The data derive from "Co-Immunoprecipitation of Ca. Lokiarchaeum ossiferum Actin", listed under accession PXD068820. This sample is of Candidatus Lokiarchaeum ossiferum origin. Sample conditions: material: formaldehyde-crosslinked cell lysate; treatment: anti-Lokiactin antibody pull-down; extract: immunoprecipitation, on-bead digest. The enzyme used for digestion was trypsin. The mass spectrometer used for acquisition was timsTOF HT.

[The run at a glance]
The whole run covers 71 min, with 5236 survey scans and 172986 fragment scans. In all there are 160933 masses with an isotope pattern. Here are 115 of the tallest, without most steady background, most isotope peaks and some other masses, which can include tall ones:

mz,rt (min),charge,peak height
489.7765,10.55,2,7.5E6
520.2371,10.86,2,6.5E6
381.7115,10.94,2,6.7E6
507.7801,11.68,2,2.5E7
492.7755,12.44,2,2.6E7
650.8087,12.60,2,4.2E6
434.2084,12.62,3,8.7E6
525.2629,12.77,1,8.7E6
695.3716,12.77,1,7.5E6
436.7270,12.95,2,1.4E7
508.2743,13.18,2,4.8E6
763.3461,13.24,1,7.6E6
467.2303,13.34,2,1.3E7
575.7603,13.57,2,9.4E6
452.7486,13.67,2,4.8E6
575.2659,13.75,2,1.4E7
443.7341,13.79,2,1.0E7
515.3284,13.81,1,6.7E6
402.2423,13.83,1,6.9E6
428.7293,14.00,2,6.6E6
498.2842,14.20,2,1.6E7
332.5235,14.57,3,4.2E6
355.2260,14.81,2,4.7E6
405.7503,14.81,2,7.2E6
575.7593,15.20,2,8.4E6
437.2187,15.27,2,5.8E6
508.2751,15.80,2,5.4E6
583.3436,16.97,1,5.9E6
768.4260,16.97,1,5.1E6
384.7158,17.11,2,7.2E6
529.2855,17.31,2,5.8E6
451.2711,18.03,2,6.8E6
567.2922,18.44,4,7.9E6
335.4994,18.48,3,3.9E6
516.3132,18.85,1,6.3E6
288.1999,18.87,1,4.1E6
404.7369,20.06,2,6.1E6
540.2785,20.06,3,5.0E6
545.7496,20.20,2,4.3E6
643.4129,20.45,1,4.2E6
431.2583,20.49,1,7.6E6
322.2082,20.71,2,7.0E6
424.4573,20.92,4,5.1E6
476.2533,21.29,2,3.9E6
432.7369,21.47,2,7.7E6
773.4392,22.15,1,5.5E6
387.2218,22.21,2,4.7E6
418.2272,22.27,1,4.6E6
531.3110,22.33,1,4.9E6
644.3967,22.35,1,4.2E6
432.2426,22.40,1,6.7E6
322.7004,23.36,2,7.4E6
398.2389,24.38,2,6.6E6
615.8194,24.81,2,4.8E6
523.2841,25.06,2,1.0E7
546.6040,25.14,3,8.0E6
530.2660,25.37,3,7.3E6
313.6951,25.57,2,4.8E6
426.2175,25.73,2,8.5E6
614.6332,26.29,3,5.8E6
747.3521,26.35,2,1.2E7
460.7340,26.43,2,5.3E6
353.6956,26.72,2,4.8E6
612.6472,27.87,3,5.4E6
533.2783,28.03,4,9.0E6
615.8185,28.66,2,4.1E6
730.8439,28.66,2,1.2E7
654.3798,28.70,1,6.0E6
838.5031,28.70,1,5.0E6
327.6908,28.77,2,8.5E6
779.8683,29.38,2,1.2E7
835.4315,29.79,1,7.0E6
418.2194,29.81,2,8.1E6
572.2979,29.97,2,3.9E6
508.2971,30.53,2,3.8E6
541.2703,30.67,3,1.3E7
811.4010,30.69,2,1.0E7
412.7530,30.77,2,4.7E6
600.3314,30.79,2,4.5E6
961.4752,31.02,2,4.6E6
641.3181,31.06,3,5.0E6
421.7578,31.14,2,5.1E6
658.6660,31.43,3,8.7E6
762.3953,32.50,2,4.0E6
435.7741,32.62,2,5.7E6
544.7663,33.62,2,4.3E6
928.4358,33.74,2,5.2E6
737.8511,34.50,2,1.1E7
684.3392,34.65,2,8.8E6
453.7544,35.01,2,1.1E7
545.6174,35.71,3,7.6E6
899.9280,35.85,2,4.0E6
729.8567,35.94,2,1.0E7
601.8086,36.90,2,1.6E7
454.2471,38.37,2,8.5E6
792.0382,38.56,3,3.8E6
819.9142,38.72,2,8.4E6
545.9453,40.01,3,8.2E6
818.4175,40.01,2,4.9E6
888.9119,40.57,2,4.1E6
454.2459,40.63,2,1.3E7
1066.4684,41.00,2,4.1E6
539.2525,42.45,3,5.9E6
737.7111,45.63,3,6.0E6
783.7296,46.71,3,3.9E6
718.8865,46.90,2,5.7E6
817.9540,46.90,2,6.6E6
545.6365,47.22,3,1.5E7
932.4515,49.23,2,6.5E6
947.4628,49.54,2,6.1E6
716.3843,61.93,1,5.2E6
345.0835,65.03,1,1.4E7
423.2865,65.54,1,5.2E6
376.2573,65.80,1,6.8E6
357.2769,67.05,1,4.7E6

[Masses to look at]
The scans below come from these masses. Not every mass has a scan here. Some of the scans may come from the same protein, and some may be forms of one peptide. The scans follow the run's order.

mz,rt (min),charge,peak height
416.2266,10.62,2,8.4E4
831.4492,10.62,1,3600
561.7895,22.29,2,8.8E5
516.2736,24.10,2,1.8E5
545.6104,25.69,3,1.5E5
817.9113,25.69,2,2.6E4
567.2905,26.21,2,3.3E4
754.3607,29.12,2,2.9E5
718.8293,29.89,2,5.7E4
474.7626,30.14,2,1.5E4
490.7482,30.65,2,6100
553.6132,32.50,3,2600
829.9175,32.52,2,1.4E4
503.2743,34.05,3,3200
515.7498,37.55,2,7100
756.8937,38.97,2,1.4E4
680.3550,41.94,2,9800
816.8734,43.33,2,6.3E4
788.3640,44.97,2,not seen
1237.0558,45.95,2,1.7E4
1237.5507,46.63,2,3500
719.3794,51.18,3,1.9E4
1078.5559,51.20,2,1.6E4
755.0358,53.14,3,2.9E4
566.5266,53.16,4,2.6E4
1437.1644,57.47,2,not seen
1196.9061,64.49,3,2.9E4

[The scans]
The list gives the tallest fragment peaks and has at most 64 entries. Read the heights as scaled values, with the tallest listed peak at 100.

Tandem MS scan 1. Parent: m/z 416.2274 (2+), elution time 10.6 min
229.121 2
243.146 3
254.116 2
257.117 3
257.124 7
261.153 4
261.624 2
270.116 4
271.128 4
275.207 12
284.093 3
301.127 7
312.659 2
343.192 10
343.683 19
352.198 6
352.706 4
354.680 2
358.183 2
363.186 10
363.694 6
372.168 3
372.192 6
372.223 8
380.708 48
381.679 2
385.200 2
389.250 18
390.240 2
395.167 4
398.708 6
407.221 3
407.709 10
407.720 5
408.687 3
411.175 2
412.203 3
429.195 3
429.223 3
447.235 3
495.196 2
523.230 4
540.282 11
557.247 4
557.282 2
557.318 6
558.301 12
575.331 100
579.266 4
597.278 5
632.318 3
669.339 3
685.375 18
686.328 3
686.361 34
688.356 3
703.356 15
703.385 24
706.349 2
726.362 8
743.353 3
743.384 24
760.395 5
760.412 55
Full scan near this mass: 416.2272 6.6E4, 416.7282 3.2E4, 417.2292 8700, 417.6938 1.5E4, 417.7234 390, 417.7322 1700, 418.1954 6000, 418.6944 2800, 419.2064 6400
Leading candidate: AGQWNKK (0.99)
Annotation: 275.207 -> y2 | 389.250 -> y3 | 575.331 -> y4 | 703.385 -> y5 | 352.198 -> y5++ | 760.412 -> y6 | 380.708 -> y6++ | 257.124 -> b3 | 557.247 -> b5 | 372.223 -> y3-NH3 | 557.318 -> y4-H2O | 558.301 -> y4-NH3 | 686.361 -> y5-NH3 | 343.683 -> y5-NH3++ | 743.384 -> y6-NH3 | 372.192 -> y6-NH3++ | 407.221 -> precursor-H2O++ | 407.709 -> precursor-NH3++ | 243.146 -> internal NK | 301.127 -> internal WN | 372.168 -> internal GQW | 429.223 -> internal WNK | 557.282 -> internal QWNK

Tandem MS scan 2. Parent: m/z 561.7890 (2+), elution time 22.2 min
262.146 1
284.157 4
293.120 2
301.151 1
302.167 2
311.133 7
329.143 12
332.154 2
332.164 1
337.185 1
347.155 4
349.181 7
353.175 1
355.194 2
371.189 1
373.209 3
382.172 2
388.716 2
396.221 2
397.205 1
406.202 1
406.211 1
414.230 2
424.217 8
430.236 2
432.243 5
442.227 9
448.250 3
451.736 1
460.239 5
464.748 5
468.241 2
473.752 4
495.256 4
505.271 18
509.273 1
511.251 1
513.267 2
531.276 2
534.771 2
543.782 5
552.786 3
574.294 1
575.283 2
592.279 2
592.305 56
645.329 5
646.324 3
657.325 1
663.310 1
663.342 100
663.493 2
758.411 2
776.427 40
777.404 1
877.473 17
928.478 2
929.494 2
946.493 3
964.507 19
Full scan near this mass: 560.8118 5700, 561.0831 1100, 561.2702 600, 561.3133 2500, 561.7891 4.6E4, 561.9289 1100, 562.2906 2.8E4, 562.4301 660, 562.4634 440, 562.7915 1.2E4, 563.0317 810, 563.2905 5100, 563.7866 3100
Leading candidate: SASTLASGVSSR (0.99)
Annotation: 349.181 -> y3 | 448.250 -> y4 | 505.271 -> y5 | 592.305 -> y6 | 663.342 -> y7 | 776.427 -> y8 | 388.716 -> y8++ | 877.473 -> y9 | 964.507 -> y10 | 347.155 -> b4 | 460.239 -> b5 | 531.276 -> b6 | 332.154 -> y3-NH3 | 430.236 -> y4-H2O | 574.294 -> y6-H2O | 575.283 -> y6-NH3 | 645.329 -> y7-H2O | 758.411 -> y8-H2O | 946.493 -> y10-H2O | 473.752 -> y10-H2O++ | 509.273 -> y11-H2O++ | 329.143 -> b4-H2O | 442.227 -> b5-H2O | 513.267 -> b6-H2O | 657.325 -> b8-H2O | 432.243 -> a5 | 552.786 -> precursor-H2O++ | 373.209 -> internal ASTL

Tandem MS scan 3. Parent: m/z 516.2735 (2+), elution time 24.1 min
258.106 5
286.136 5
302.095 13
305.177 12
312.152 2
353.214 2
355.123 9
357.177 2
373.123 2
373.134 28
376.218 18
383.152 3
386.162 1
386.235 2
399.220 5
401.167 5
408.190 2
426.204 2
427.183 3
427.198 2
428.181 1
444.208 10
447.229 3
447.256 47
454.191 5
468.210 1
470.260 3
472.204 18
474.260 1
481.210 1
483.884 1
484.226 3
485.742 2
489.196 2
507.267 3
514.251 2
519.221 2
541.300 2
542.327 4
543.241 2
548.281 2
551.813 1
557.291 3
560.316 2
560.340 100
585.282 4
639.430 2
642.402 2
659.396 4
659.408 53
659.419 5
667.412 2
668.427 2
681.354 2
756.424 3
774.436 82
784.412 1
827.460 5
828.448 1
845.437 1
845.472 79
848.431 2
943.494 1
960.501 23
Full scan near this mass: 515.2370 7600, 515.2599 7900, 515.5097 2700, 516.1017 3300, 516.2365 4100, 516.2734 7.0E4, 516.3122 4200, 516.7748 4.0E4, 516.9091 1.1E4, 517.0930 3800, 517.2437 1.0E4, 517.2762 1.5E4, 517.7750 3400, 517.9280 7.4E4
Leading candidate: ADADVIAAGTK (0.99)
Annotation: 376.218 -> y4 | 447.256 -> y5 | 560.340 -> y6 | 659.408 -> y7 | 774.436 -> y8 | 845.472 -> y9 | 960.501 -> y10 | 258.106 -> b3 | 373.134 -> b4 | 472.204 -> b5 | 585.282 -> b6 | 542.327 -> y6-H2O | 756.424 -> y8-H2O | 827.460 -> y9-H2O | 828.448 -> y9-NH3 | 355.123 -> b4-H2O | 454.191 -> b5-H2O | 444.208 -> a5 | 557.291 -> a6 | 507.267 -> precursor-H2O++ | 399.220 -> internal ADVI | 401.167 -> internal DADV

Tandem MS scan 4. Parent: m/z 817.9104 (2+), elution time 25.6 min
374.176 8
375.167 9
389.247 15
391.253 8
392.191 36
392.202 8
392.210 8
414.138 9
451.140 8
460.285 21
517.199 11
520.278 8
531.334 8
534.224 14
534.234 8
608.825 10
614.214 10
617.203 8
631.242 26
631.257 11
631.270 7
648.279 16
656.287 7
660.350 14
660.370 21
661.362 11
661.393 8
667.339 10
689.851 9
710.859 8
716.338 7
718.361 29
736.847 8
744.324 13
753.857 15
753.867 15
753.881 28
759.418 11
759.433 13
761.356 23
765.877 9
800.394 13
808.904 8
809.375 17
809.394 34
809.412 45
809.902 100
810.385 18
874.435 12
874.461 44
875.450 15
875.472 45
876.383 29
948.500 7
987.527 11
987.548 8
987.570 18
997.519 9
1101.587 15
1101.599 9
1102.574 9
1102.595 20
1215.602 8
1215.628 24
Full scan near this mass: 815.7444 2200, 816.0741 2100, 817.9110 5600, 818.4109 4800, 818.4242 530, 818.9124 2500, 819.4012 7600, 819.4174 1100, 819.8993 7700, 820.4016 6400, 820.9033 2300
Leading candidate: AGAGYNNIDVEAANKK (0.99)
Annotation: 389.247 -> y3 | 460.285 -> y4 | 660.370 -> y6 | 759.433 -> y7 | 874.461 -> y8 | 987.548 -> y9 | 1101.587 -> y10 | 1215.628 -> y11 | 689.851 -> y12++ | 718.361 -> y13++ | 753.881 -> y14++ | 534.234 -> b6 | 648.279 -> b7 | 761.356 -> b8 | 876.383 -> b9 | 517.199 -> b6-NH3 | 631.242 -> b7-NH3 | 744.324 -> b8-NH3 | 808.904 -> precursor-H2O++ | 809.394 -> precursor-NH3++ | 875.472 -> y8 iso1 | 1102.595 -> y10 iso1

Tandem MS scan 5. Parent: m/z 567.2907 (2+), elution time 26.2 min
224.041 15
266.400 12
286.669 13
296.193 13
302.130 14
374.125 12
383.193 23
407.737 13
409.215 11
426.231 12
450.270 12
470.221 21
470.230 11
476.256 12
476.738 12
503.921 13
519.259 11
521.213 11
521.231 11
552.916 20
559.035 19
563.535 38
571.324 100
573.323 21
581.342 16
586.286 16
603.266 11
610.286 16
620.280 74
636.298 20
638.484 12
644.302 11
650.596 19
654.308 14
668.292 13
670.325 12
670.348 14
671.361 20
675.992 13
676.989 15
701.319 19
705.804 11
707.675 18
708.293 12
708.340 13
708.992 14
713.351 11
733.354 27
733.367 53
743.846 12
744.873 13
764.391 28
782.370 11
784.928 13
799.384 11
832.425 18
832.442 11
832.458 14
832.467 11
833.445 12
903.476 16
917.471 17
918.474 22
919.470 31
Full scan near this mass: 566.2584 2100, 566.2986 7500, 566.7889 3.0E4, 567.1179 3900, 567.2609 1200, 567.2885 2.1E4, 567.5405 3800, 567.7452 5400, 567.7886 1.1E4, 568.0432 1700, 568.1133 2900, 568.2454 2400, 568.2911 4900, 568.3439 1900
Leading candidate: ETAVIVN(deam)C(cam)AR (0.95)
Annotation: 521.213 -> y4 | 620.280 -> y5 | 733.367 -> y6 | 832.442 -> y7 | 903.476 -> y8 | 302.130 -> b3 | 603.266 -> y5-NH3 | 383.193 -> b4-H2O

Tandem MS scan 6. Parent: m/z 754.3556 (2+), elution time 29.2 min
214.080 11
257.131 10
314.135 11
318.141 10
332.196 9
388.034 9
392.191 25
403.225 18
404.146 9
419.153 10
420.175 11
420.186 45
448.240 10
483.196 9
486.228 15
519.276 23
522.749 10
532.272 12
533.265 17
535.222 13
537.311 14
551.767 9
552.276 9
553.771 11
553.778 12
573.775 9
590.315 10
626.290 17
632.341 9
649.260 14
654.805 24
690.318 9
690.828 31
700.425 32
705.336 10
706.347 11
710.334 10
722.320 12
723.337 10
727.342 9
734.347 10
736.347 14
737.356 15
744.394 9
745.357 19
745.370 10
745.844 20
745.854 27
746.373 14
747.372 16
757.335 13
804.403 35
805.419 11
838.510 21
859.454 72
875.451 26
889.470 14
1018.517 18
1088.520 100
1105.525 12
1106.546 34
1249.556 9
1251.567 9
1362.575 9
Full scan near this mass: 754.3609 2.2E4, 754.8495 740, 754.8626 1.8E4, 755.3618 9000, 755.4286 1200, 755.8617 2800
Compared with scan 4, the neutral mass is about 127.11 Da lighter. Moved by the same mass, divided by the ion's charge: that scan's y11 to 1088.520 (y10 here), y12++ to 626.290 (y11++ here), y13++ to 654.805 (y12++ here), y14++ to 690.318 (y13++ here).
Leading candidate: AGAGYNN(deam)IDVEAANK (0.80); else AGAGYN(deam)NIDVEAANK (0.20)
Annotation (best match): 332.196 -> y3 | 403.225 -> y4 | 532.272 -> y5 | 746.373 -> y7 | 859.454 -> y8 | 1088.520 -> y10 | 1251.567 -> y11 | 626.290 -> y11++ | 654.805 -> y12++ | 690.318 -> y13++ | 420.186 -> b5 | 649.260 -> b7 | 710.334 -> y14-NH3++ | 392.191 -> a5 | 745.357 -> precursor-H2O++ | 745.844 -> precursor-NH3++ | 745.854 -> precursor-H2O++ iso1

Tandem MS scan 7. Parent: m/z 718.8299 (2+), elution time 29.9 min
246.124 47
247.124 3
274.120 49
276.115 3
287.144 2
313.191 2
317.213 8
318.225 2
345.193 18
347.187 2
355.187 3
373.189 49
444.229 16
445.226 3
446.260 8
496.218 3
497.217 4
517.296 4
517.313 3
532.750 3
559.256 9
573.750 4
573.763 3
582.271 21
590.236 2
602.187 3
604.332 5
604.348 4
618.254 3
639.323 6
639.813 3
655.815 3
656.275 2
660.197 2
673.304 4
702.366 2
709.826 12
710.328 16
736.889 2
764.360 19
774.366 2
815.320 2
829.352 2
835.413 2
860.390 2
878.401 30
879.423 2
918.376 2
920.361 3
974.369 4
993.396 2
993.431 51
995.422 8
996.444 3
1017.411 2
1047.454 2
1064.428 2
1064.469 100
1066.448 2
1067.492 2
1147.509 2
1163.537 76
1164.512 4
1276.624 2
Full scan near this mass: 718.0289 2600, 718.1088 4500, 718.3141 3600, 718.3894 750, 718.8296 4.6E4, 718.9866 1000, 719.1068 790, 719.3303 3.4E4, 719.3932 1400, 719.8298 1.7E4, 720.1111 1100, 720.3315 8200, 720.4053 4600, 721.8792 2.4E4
Leading candidate: C(cam)LVADNC(cam)SAEGLK (0.99)
Annotation: 317.213 -> y3 | 446.260 -> y4 | 517.296 -> y5 | 604.332 -> y6 | 764.360 -> y7 | 878.401 -> y8 | 993.431 -> y9 | 497.217 -> y9++ | 1064.469 -> y10 | 1163.537 -> y11 | 582.271 -> y11++ | 1276.624 -> y12 | 274.120 -> b2 | 373.189 -> b3 | 444.229 -> b4 | 559.256 -> b5 | 673.304 -> b6 | 920.361 -> b8 | 860.390 -> y8-H2O | 1047.454 -> y10-NH3 | 573.763 -> y11-NH3++ | 656.275 -> b6-NH3 | 815.320 -> b7-H2O | 974.369 -> b9-NH3 | 246.124 -> a2 | 345.193 -> a3 | 709.826 -> precursor-H2O++ | 710.328 -> precursor-NH3++

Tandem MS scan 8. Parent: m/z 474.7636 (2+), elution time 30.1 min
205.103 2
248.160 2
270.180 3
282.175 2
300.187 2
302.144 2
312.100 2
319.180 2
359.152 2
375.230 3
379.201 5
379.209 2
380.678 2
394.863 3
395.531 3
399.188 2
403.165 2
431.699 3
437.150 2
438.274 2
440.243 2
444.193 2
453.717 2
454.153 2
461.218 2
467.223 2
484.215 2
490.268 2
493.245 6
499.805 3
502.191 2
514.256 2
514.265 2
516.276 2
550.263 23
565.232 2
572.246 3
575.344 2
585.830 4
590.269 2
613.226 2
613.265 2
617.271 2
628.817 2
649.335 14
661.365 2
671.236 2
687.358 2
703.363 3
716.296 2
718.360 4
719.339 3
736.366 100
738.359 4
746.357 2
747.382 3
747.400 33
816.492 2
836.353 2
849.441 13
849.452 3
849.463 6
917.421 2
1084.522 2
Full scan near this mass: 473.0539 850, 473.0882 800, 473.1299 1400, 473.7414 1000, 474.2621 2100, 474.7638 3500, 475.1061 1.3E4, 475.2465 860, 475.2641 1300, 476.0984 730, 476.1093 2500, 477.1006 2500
Leading candidate: VLSVGNMTK (0.99)
Annotation: 248.160 -> y2 | 379.201 -> y3 | 493.245 -> y4 | 550.263 -> y5 | 649.335 -> y6 | 736.366 -> y7 | 849.452 -> y8 | 300.187 -> b3 | 718.360 -> y7-H2O | 719.339 -> y7-NH3 | 438.274 -> b5-H2O

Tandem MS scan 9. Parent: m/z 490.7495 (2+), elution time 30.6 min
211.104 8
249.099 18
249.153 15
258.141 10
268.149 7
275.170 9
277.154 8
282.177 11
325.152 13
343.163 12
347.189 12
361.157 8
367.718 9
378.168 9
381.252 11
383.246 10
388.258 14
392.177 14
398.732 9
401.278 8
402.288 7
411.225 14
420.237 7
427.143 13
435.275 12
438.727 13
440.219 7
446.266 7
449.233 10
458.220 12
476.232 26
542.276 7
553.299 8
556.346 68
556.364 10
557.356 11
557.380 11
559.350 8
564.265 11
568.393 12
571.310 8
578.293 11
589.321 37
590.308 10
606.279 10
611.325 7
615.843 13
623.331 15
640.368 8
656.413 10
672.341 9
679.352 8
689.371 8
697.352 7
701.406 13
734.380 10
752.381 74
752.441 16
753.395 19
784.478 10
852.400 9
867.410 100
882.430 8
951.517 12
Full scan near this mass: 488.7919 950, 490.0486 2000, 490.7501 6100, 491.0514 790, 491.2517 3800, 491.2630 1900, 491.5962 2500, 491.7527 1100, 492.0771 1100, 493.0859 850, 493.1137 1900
Leading candidate: LDYLEAEK (0.98)
Annotation: 347.189 -> y3 | 476.232 -> y4 | 589.321 -> y5 | 752.381 -> y6 | 867.410 -> y7 | 392.177 -> b3 | 258.141 -> y2-H2O | 458.220 -> y4-H2O | 571.310 -> y5-H2O | 734.380 -> y6-H2O | 211.104 -> b2-H2O

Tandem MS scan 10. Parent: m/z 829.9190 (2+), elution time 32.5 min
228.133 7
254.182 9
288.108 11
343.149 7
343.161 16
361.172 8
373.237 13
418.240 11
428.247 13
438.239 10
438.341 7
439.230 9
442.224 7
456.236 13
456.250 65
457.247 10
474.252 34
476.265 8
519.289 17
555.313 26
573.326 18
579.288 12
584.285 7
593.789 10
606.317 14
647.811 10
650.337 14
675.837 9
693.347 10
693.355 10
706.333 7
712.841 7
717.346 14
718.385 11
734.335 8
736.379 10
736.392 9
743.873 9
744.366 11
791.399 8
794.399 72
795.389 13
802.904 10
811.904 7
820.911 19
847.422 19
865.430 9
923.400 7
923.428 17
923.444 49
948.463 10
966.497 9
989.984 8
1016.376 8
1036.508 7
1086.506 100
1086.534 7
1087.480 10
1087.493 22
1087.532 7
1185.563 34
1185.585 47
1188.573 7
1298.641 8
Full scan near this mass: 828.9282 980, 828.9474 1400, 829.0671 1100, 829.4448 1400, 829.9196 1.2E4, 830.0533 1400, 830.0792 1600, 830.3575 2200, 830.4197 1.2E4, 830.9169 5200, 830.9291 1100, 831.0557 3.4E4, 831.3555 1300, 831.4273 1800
Leading candidate: TATSIVYETSSTGVSR (0.99)
Annotation: 418.240 -> y4 | 519.289 -> y5 | 606.317 -> y6 | 693.355 -> y7 | 794.399 -> y8 | 923.444 -> y9 | 1086.506 -> y10 | 1185.585 -> y11 | 1298.641 -> y12 | 693.347 -> y13++ | 743.873 -> y14++ | 361.172 -> b4 | 474.252 -> b5 | 573.326 -> b6 | 736.392 -> b7 | 865.430 -> b8 | 584.285 -> y11-H2O++ | 343.161 -> b4-H2O | 456.250 -> b5-H2O | 555.313 -> b6-H2O | 718.385 -> b7-H2O | 847.422 -> b8-H2O | 948.463 -> b9-H2O | 820.911 -> precursor-H2O++

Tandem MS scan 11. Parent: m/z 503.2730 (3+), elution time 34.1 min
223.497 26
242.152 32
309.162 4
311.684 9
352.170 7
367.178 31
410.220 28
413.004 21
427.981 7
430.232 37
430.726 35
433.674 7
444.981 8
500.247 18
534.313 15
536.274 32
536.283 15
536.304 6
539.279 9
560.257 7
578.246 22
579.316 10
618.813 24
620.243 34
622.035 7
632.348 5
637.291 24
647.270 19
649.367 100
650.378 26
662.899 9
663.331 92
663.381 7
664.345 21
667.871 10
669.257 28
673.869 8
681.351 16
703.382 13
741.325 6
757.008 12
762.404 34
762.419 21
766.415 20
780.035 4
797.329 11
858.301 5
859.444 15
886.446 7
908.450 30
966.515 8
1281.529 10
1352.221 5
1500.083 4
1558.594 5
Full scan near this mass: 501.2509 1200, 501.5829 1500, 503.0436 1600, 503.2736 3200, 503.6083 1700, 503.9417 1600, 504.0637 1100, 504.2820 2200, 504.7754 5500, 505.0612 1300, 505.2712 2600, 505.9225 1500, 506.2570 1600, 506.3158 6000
Leading candidate: VHELGIPVDSSVQK (0.90)
Annotation: 663.331 -> y6 | 762.404 -> y7 | 859.444 -> y8 | 430.232 -> y8++ | 536.283 -> b5 | 649.367 -> b6 | 681.351 -> b13++

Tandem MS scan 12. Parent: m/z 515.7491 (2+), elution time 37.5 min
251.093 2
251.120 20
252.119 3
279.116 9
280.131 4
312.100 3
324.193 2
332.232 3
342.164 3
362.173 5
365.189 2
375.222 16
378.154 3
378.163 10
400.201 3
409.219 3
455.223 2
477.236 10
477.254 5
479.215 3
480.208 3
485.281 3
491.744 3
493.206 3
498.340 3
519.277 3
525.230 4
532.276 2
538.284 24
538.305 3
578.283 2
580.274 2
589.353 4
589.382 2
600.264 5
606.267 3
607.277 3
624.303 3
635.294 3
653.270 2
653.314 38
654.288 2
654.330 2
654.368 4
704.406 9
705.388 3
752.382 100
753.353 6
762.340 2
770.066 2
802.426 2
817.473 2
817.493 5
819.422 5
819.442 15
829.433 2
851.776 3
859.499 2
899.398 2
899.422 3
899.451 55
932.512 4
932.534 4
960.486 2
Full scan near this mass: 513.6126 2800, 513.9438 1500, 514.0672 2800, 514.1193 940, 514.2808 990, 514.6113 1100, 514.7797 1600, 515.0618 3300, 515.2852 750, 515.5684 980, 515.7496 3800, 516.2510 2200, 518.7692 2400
Leading candidate: MFVDYVEK (0.99)
Annotation: 375.222 -> y3 | 538.284 -> y4 | 653.314 -> y5 | 752.382 -> y6 | 899.451 -> y7 | 279.116 -> b2 | 251.120 -> a2 | 362.173 -> internal FVD | 378.163 -> internal VDY | 477.236 -> internal VDYV | 525.230 -> internal FVDY

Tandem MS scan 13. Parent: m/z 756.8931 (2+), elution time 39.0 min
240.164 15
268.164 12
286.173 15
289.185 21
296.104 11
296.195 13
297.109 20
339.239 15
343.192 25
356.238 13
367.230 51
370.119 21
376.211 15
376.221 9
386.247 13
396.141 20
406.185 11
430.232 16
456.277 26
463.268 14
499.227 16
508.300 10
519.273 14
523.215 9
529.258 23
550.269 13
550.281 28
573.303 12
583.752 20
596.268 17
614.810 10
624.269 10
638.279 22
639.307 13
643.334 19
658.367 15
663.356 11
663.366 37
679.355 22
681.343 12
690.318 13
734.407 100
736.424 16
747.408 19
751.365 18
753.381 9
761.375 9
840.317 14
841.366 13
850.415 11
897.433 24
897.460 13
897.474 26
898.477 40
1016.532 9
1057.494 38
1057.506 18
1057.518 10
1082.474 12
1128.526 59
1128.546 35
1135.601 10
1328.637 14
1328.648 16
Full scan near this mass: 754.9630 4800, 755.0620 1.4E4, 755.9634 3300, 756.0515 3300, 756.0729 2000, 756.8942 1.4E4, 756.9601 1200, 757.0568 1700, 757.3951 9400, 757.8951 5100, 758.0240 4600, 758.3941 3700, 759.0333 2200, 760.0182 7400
Leading candidate: AITVAC(cam)YAISSSAAK (0.99)
Annotation: 289.185 -> y3 | 376.221 -> y4 | 550.281 -> y6 | 663.366 -> y7 | 734.407 -> y8 | 897.474 -> y9 | 1057.494 -> y10 | 529.258 -> y10++ | 1128.526 -> y11 | 1328.648 -> y13 | 286.173 -> b3 | 456.277 -> b5 | 850.415 -> b8 | 268.164 -> b3-H2O | 367.230 -> b4-H2O | 761.375 -> b7-H2O

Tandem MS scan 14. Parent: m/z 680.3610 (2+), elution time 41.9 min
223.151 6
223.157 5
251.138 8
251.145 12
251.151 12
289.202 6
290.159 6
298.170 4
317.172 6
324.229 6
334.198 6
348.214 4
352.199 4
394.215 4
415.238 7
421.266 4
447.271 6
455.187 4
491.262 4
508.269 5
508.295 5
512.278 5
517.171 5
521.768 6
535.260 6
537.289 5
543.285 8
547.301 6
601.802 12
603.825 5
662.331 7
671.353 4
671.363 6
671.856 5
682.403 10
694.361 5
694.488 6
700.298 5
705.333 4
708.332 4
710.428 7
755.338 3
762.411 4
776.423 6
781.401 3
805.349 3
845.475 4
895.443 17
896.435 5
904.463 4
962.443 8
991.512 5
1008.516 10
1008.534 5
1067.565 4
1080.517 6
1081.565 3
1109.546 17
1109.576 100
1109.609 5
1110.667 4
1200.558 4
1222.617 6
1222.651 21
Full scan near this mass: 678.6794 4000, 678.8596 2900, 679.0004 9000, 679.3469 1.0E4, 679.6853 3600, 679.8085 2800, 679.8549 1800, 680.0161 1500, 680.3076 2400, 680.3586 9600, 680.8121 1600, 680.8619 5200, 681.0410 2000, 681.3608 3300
Leading candidate: HITINSWGYIR (0.99)
Annotation: 694.361 -> y5 | 781.401 -> y6 | 895.443 -> y7 | 1008.534 -> y8 | 1109.576 -> y9 | 1222.651 -> y10 | 251.151 -> b2 | 352.199 -> b3 | 491.262 -> y4-NH3 | 447.271 -> b4-H2O | 223.157 -> a2 | 671.353 -> precursor-H2O++ | 671.856 -> precursor-NH3++

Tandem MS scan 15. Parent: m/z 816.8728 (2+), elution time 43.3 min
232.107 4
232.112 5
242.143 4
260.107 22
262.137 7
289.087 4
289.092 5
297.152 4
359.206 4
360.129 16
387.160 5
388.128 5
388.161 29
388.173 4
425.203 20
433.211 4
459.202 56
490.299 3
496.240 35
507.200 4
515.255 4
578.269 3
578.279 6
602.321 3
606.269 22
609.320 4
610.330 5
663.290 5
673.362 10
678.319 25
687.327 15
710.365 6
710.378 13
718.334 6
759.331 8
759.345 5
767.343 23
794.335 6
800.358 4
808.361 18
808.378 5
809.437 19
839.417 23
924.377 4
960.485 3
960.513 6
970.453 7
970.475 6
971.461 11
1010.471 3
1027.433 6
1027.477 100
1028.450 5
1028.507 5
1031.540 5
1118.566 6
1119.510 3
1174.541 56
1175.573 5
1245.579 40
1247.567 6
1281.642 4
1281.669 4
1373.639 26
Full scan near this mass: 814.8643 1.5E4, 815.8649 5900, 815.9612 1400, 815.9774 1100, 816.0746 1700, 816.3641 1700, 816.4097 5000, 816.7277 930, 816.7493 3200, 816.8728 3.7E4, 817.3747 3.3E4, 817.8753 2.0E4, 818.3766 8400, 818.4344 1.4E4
Leading candidate: VC(cam)QAFGMETIAYDK (0.99)
Annotation: 262.137 -> y2 | 425.203 -> y3 | 496.240 -> y4 | 609.320 -> y5 | 710.378 -> y6 | 839.417 -> y7 | 970.453 -> y8 | 1027.477 -> y9 | 1174.541 -> y10 | 1245.579 -> y11 | 1373.639 -> y12 | 687.327 -> y12++ | 767.343 -> y13++ | 260.107 -> b2 | 388.161 -> b3 | 459.202 -> b4 | 606.269 -> b5 | 663.290 -> b6 | 794.335 -> b7 | 678.319 -> y12-H2O++ | 232.112 -> a2 | 808.361 -> precursor-NH3++ | 507.200 -> internal C(cam)QAF

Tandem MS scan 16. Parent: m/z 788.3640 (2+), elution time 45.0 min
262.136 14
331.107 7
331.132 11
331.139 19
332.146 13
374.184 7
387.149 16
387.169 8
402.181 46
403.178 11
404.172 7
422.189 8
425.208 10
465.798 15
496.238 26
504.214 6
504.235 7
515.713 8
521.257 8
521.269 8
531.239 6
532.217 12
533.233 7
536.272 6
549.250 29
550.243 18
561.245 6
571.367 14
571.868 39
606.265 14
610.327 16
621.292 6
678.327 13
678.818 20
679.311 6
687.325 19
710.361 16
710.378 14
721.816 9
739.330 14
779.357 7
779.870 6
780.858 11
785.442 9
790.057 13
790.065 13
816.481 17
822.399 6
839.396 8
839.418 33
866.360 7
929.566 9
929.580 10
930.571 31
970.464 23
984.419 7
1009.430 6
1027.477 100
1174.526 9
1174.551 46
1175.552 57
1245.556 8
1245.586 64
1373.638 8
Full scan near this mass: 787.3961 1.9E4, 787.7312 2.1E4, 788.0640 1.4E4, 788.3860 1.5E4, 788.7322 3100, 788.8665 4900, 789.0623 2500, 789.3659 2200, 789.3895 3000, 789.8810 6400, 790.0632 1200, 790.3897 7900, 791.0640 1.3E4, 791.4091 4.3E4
Compared with scan 15, this peptide measures about 57.02 Da lighter. Shared peaks include that scan's y6, y7, y8, y9, y10, y11, y12 and y12++. Moved by the same mass: scan 15's b3 to 331.139, b4 to 402.181, b5 to 549.250, b6 to 606.265.
Leading candidate: VCQAFGMETIAYDK (0.99)
Annotation: 262.136 -> y2 | 425.208 -> y3 | 496.238 -> y4 | 710.378 -> y6 | 839.418 -> y7 | 970.464 -> y8 | 1027.477 -> y9 | 1174.551 -> y10 | 1245.586 -> y11 | 1373.638 -> y12 | 687.325 -> y12++ | 331.139 -> b3 | 402.181 -> b4 | 549.250 -> b5 | 606.265 -> b6 | 866.360 -> b8 | 822.399 -> y7-NH3 | 678.327 -> y12-H2O++ | 678.818 -> y12-NH3++ | 531.239 -> b5-H2O | 532.217 -> b5-NH3 | 374.184 -> a4 | 521.257 -> a5 | 779.357 -> precursor-H2O++ | 1175.552 -> y10 iso1

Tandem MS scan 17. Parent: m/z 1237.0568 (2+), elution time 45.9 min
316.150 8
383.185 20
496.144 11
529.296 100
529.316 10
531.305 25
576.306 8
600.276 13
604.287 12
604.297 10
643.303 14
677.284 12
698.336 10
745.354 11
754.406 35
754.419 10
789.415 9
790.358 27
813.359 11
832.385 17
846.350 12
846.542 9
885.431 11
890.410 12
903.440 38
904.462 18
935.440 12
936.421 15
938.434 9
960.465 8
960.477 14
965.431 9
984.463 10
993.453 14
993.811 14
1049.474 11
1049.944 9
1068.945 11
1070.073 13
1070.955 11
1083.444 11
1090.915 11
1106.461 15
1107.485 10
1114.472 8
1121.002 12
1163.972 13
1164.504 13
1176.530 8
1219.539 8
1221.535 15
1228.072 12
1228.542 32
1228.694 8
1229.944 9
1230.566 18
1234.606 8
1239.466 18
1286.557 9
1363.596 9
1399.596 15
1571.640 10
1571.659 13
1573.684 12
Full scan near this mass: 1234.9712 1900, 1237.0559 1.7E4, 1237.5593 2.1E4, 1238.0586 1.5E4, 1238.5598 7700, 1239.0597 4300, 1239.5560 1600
Leading candidate: IFDDIGELGNGDNEDDPQPDAVK (0.90)
Annotation: 529.296 -> y5 | 754.406 -> y7 | 984.463 -> y9 | 1399.596 -> y13 | 1049.474 -> y20++ | 604.297 -> b5 | 790.358 -> b7 | 903.440 -> b8 | 960.465 -> b9 | 643.303 -> b6-H2O | 885.431 -> b8-H2O | 576.306 -> a5 | 1228.542 -> precursor-NH3++

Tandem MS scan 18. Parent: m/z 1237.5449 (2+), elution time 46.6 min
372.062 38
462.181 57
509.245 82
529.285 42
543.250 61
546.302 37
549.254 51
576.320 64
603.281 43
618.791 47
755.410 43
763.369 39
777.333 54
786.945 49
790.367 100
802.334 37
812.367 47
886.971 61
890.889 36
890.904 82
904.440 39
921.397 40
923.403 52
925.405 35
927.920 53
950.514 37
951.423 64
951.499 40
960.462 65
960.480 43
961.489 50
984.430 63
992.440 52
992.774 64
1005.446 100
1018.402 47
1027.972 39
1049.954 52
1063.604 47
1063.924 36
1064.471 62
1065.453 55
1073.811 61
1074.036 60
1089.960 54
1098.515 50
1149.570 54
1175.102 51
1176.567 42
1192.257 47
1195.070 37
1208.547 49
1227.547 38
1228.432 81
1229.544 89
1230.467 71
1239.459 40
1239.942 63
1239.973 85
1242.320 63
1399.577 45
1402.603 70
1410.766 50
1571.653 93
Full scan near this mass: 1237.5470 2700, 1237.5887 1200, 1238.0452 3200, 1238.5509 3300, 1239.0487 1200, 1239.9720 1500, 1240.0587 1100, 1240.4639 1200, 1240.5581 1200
Against scan 17, the neutral mass is about 0.98 Da heavier. Shared peaks include scan 17's b7, b9 and y13. Shifted by that mass, divided by the ion's charge: scan 17's y20++ to 1049.954.
Leading candidate: IFDDIGELGN(deam)GDNEDDPQPDAVK (0.65); else something else (0.35)
Annotation: 1227.547 -> y11 | 1399.577 -> y13 | 1571.653 -> y15 | 992.440 -> y19++ | 1049.954 -> y20++ | 790.367 -> b7 | 960.462 -> b9 | 777.333 -> y15-H2O++ | 1229.544 -> b12-H2O

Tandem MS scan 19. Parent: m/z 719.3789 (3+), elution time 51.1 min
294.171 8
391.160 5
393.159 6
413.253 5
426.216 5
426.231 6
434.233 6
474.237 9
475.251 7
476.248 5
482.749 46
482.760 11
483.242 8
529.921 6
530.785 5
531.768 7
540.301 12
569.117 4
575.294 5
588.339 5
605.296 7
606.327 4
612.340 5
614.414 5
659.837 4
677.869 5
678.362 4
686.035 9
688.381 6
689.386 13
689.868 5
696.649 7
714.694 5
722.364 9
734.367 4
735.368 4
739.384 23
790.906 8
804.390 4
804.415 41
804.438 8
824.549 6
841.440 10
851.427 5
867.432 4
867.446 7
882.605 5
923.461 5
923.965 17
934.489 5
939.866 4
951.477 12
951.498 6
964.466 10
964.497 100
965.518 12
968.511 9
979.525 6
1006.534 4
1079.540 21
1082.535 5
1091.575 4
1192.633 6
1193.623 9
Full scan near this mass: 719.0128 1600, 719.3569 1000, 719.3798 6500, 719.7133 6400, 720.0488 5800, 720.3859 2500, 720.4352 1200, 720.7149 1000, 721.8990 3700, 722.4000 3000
Leading candidate: TPIYTLDFQIPQQAEHVR (0.98)
Annotation: 739.384 -> y6 | 867.446 -> y7 | 434.233 -> y7++ | 964.497 -> y8 | 482.749 -> y8++ | 734.367 -> y12++ | 790.906 -> y13++ | 841.440 -> y14++ | 979.525 -> y16++ | 475.251 -> b4 | 689.386 -> b6 | 804.415 -> b7 | 951.477 -> b8 | 1079.540 -> b9 | 1192.633 -> b10 | 722.364 -> y6-NH3 | 474.237 -> y8-NH3++ | 530.785 -> y9-NH3++ | 391.160 -> internal DFQ | 588.339 -> internal PIYTL

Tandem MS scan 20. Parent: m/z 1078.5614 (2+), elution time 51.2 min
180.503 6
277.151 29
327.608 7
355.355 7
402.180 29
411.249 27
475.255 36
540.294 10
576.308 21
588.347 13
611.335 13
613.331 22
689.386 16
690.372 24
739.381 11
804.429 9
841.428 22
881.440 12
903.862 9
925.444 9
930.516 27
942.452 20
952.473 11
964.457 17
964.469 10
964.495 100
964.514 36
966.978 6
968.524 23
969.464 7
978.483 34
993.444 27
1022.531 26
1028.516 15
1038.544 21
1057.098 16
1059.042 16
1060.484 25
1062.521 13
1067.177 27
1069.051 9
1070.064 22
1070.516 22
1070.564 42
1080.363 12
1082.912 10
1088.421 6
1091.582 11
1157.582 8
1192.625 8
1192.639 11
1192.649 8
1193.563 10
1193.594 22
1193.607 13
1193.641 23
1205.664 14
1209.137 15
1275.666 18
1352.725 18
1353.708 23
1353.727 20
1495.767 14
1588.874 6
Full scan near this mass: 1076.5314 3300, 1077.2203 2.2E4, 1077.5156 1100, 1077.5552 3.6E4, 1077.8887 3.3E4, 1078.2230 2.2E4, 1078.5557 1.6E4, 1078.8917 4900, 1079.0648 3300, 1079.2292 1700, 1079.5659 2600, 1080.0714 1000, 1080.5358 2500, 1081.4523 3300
The same neutral mass as scan 19, at another charge and at about the same time. Shared peaks include scan 19's b4, b6, b7, b10, y6, y8 and y14++.
Leading candidate: TPIYTLDFQIPQQAEHVR (0.99)
Annotation: 411.249 -> y3 | 540.294 -> y4 | 611.335 -> y5 | 739.381 -> y6 | 964.495 -> y8 | 1352.725 -> y11 | 841.428 -> y14++ | 475.255 -> b4 | 576.308 -> b5 | 689.386 -> b6 | 804.429 -> b7 | 1192.625 -> b10 | 1062.521 -> b9-NH3 | 1070.064 -> precursor-NH3++ | 1070.564 -> precursor-NH3++ iso1 | 1353.727 -> y11 iso1

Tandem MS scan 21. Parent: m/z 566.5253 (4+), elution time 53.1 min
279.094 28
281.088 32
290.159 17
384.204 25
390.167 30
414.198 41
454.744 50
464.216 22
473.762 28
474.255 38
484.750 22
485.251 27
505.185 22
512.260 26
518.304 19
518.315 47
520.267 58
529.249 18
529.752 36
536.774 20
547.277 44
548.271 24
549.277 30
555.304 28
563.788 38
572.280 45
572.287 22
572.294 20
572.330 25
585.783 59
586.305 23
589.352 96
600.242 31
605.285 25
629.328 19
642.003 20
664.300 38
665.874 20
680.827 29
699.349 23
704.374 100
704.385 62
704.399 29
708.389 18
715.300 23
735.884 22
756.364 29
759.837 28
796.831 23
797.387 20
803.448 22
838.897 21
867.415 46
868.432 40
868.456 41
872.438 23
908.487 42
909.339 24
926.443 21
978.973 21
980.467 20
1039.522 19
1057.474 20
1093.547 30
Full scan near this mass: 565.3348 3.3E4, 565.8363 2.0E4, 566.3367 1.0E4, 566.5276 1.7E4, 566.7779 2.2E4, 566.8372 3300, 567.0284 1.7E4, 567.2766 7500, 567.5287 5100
Leading candidate: HTKDELIAMMPEYDAMIVR (0.90)
Annotation: 518.315 -> y4 | 589.352 -> y5 | 704.374 -> y6 | 1093.547 -> y9 | 547.277 -> y9++ | 908.487 -> b8 | 454.744 -> b8++ | 1039.522 -> b9 | 520.267 -> b9++ | 585.783 -> b10++ | 572.330 -> y5-NH3 | 390.167 -> internal PEY

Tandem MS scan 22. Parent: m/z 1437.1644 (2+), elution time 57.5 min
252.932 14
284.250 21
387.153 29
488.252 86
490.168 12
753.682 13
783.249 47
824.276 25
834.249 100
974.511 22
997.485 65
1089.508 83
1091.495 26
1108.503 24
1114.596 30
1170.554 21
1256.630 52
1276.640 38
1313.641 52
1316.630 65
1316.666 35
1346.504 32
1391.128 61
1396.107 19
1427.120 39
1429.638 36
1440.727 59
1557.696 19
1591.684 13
Leading candidate: EYDMDESYAIQIVNIDPNYPQEVK (0.30); else something else (0.70)
Annotation: 974.511 -> y8 | 1089.508 -> y9 | 1316.630 -> y11 | 783.249 -> b6 | 1557.696 -> b13

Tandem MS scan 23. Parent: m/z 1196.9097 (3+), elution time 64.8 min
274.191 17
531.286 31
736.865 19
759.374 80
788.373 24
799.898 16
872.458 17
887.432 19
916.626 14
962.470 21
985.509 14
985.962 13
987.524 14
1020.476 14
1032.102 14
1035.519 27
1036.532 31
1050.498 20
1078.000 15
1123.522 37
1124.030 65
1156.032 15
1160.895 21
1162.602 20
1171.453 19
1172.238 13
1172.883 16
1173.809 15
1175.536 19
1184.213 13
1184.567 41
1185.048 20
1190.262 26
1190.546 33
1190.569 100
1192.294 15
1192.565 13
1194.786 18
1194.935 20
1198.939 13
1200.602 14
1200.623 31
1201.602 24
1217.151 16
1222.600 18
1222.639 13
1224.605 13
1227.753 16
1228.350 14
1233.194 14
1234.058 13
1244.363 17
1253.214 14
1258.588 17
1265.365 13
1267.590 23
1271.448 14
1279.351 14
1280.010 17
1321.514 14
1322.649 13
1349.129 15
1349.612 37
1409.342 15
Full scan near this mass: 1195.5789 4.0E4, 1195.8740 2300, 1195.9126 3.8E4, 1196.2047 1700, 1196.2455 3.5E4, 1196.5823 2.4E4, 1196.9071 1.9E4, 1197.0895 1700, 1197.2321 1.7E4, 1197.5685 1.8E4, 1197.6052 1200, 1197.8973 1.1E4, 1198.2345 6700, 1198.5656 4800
Leading candidate: TPEVTC(cam)VVVHVSQDDPEVQFTWYINNEQVR (0.40); else something else (0.60)
Annotation: 274.191 -> y2 | 531.286 -> y4 | 759.374 -> y6 | 872.458 -> y7 | 1035.519 -> y8 | 1322.649 -> y10 | 1234.058 -> y20++ | 985.509 -> b9 | 1184.567 -> b21++ | 1175.536 -> b21-H2O++

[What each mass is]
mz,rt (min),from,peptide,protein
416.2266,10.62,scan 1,AGQWNKK,Glyoxylate reductase (A0ABY6HQJ2)
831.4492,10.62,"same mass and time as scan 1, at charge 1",AGQWNKK,Glyoxylate reductase (A0ABY6HQJ2)
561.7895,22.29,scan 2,SASTLASGVSSR,-
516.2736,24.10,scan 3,ADADVIAAGTK,Glyoxylate reductase (A0ABY6HQJ2)
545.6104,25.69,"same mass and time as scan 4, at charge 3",AGAGYNNIDVEAANKK,Glyoxylate reductase (A0ABY6HQJ2)
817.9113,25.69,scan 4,AGAGYNNIDVEAANKK,Glyoxylate reductase (A0ABY6HQJ2)
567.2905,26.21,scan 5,ETAVIVN(deam)C(cam)AR,Glyoxylate reductase (A0ABY6HQJ2)
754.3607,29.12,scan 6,AGAGYNN(deam)IDVEAANK (site uncertain),Glyoxylate reductase (A0ABY6HQJ2)
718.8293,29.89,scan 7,C(cam)LVADNC(cam)SAEGLK,Glyoxylate reductase (A0ABY6HQJ2)
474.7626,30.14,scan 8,VLSVGNMTK,50S ribosomal protein L18e (A0ABY6HW51)
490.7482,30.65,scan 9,LDYLEAEK,Ribophorin 1 superfamily protein (A0ABY6HXA6)
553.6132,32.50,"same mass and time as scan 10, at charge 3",TATSIVYETSSTGVSR,Ribophorin 1 superfamily protein (A0ABY6HXA6)
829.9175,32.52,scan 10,TATSIVYETSSTGVSR,Ribophorin 1 superfamily protein (A0ABY6HXA6)
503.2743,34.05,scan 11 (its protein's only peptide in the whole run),VHELGIPVDSSVQK,"Actin, cytoplasmic 2 (A0ABY6HKS1) (rests on one peptide)"
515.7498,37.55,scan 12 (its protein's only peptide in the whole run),MFVDYVEK,G domain-containing protein (A0ABY6HSW6) (rests on one peptide)
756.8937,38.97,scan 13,AITVAC(cam)YAISSSAAK,50S ribosomal protein L18e (A0ABY6HW51)
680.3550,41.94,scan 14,HITINSWGYIR,Ribophorin 1 superfamily protein (A0ABY6HXA6)
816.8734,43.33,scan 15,VC(cam)QAFGMETIAYDK,Glyoxylate reductase (A0ABY6HQJ2)
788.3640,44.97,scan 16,VCQAFGMETIAYDK,Glyoxylate reductase (A0ABY6HQJ2)
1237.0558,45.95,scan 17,IFDDIGELGNGDNEDDPQPDAVK,Ribophorin 1 superfamily protein (A0ABY6HXA6)
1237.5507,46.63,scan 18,IFDDIGELGN(deam)GDNEDDPQPDAVK (uncertain),"Ribophorin 1 superfamily protein (A0ABY6HXA6), if the peptide is right"
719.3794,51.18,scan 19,TPIYTLDFQIPQQAEHVR,Ribophorin 1 superfamily protein (A0ABY6HXA6)
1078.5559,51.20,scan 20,TPIYTLDFQIPQQAEHVR,Ribophorin 1 superfamily protein (A0ABY6HXA6)
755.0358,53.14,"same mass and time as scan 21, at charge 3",HTKDELIAMMPEYDAMIVR,Glyoxylate reductase (A0ABY6HQJ2)
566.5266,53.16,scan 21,HTKDELIAMMPEYDAMIVR,Glyoxylate reductase (A0ABY6HQJ2)
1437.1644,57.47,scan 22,EYDMDESYAIQIVNIDPNYPQEVK (only a guess),"rpo4, if the peptide is right"
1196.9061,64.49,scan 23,TPEVTC(cam)VVVHVSQDDPEVQFTWYINNEQVR (only a guess),-

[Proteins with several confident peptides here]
- Scans 1, 3, 4, 5, 6, 7, 15, 16 and 21: 8 peptides of Glyoxylate reductase (NEF87_002044, A0ABY6HQJ2). These scans cover residues 7-19, 35-53, 58-68, 75-90, 129-135, 162-175 and 227-236 of its 325 residues.
- Scans 8 and 13: 2 peptides of 50S ribosomal protein L18e (NEF87_004043, A0ABY6HW51). These scans cover residues 66-89 of its 118 residues.
- Scans 9, 10, 14, 17, 19 and 20: 5 peptides of Ribophorin 1 superfamily protein (NEF87_004444, A0ABY6HXA6). These scans cover residues 249-259, 272-312, 406-421 and 554-561 of its 616 residues. Scan 18 may belong here too.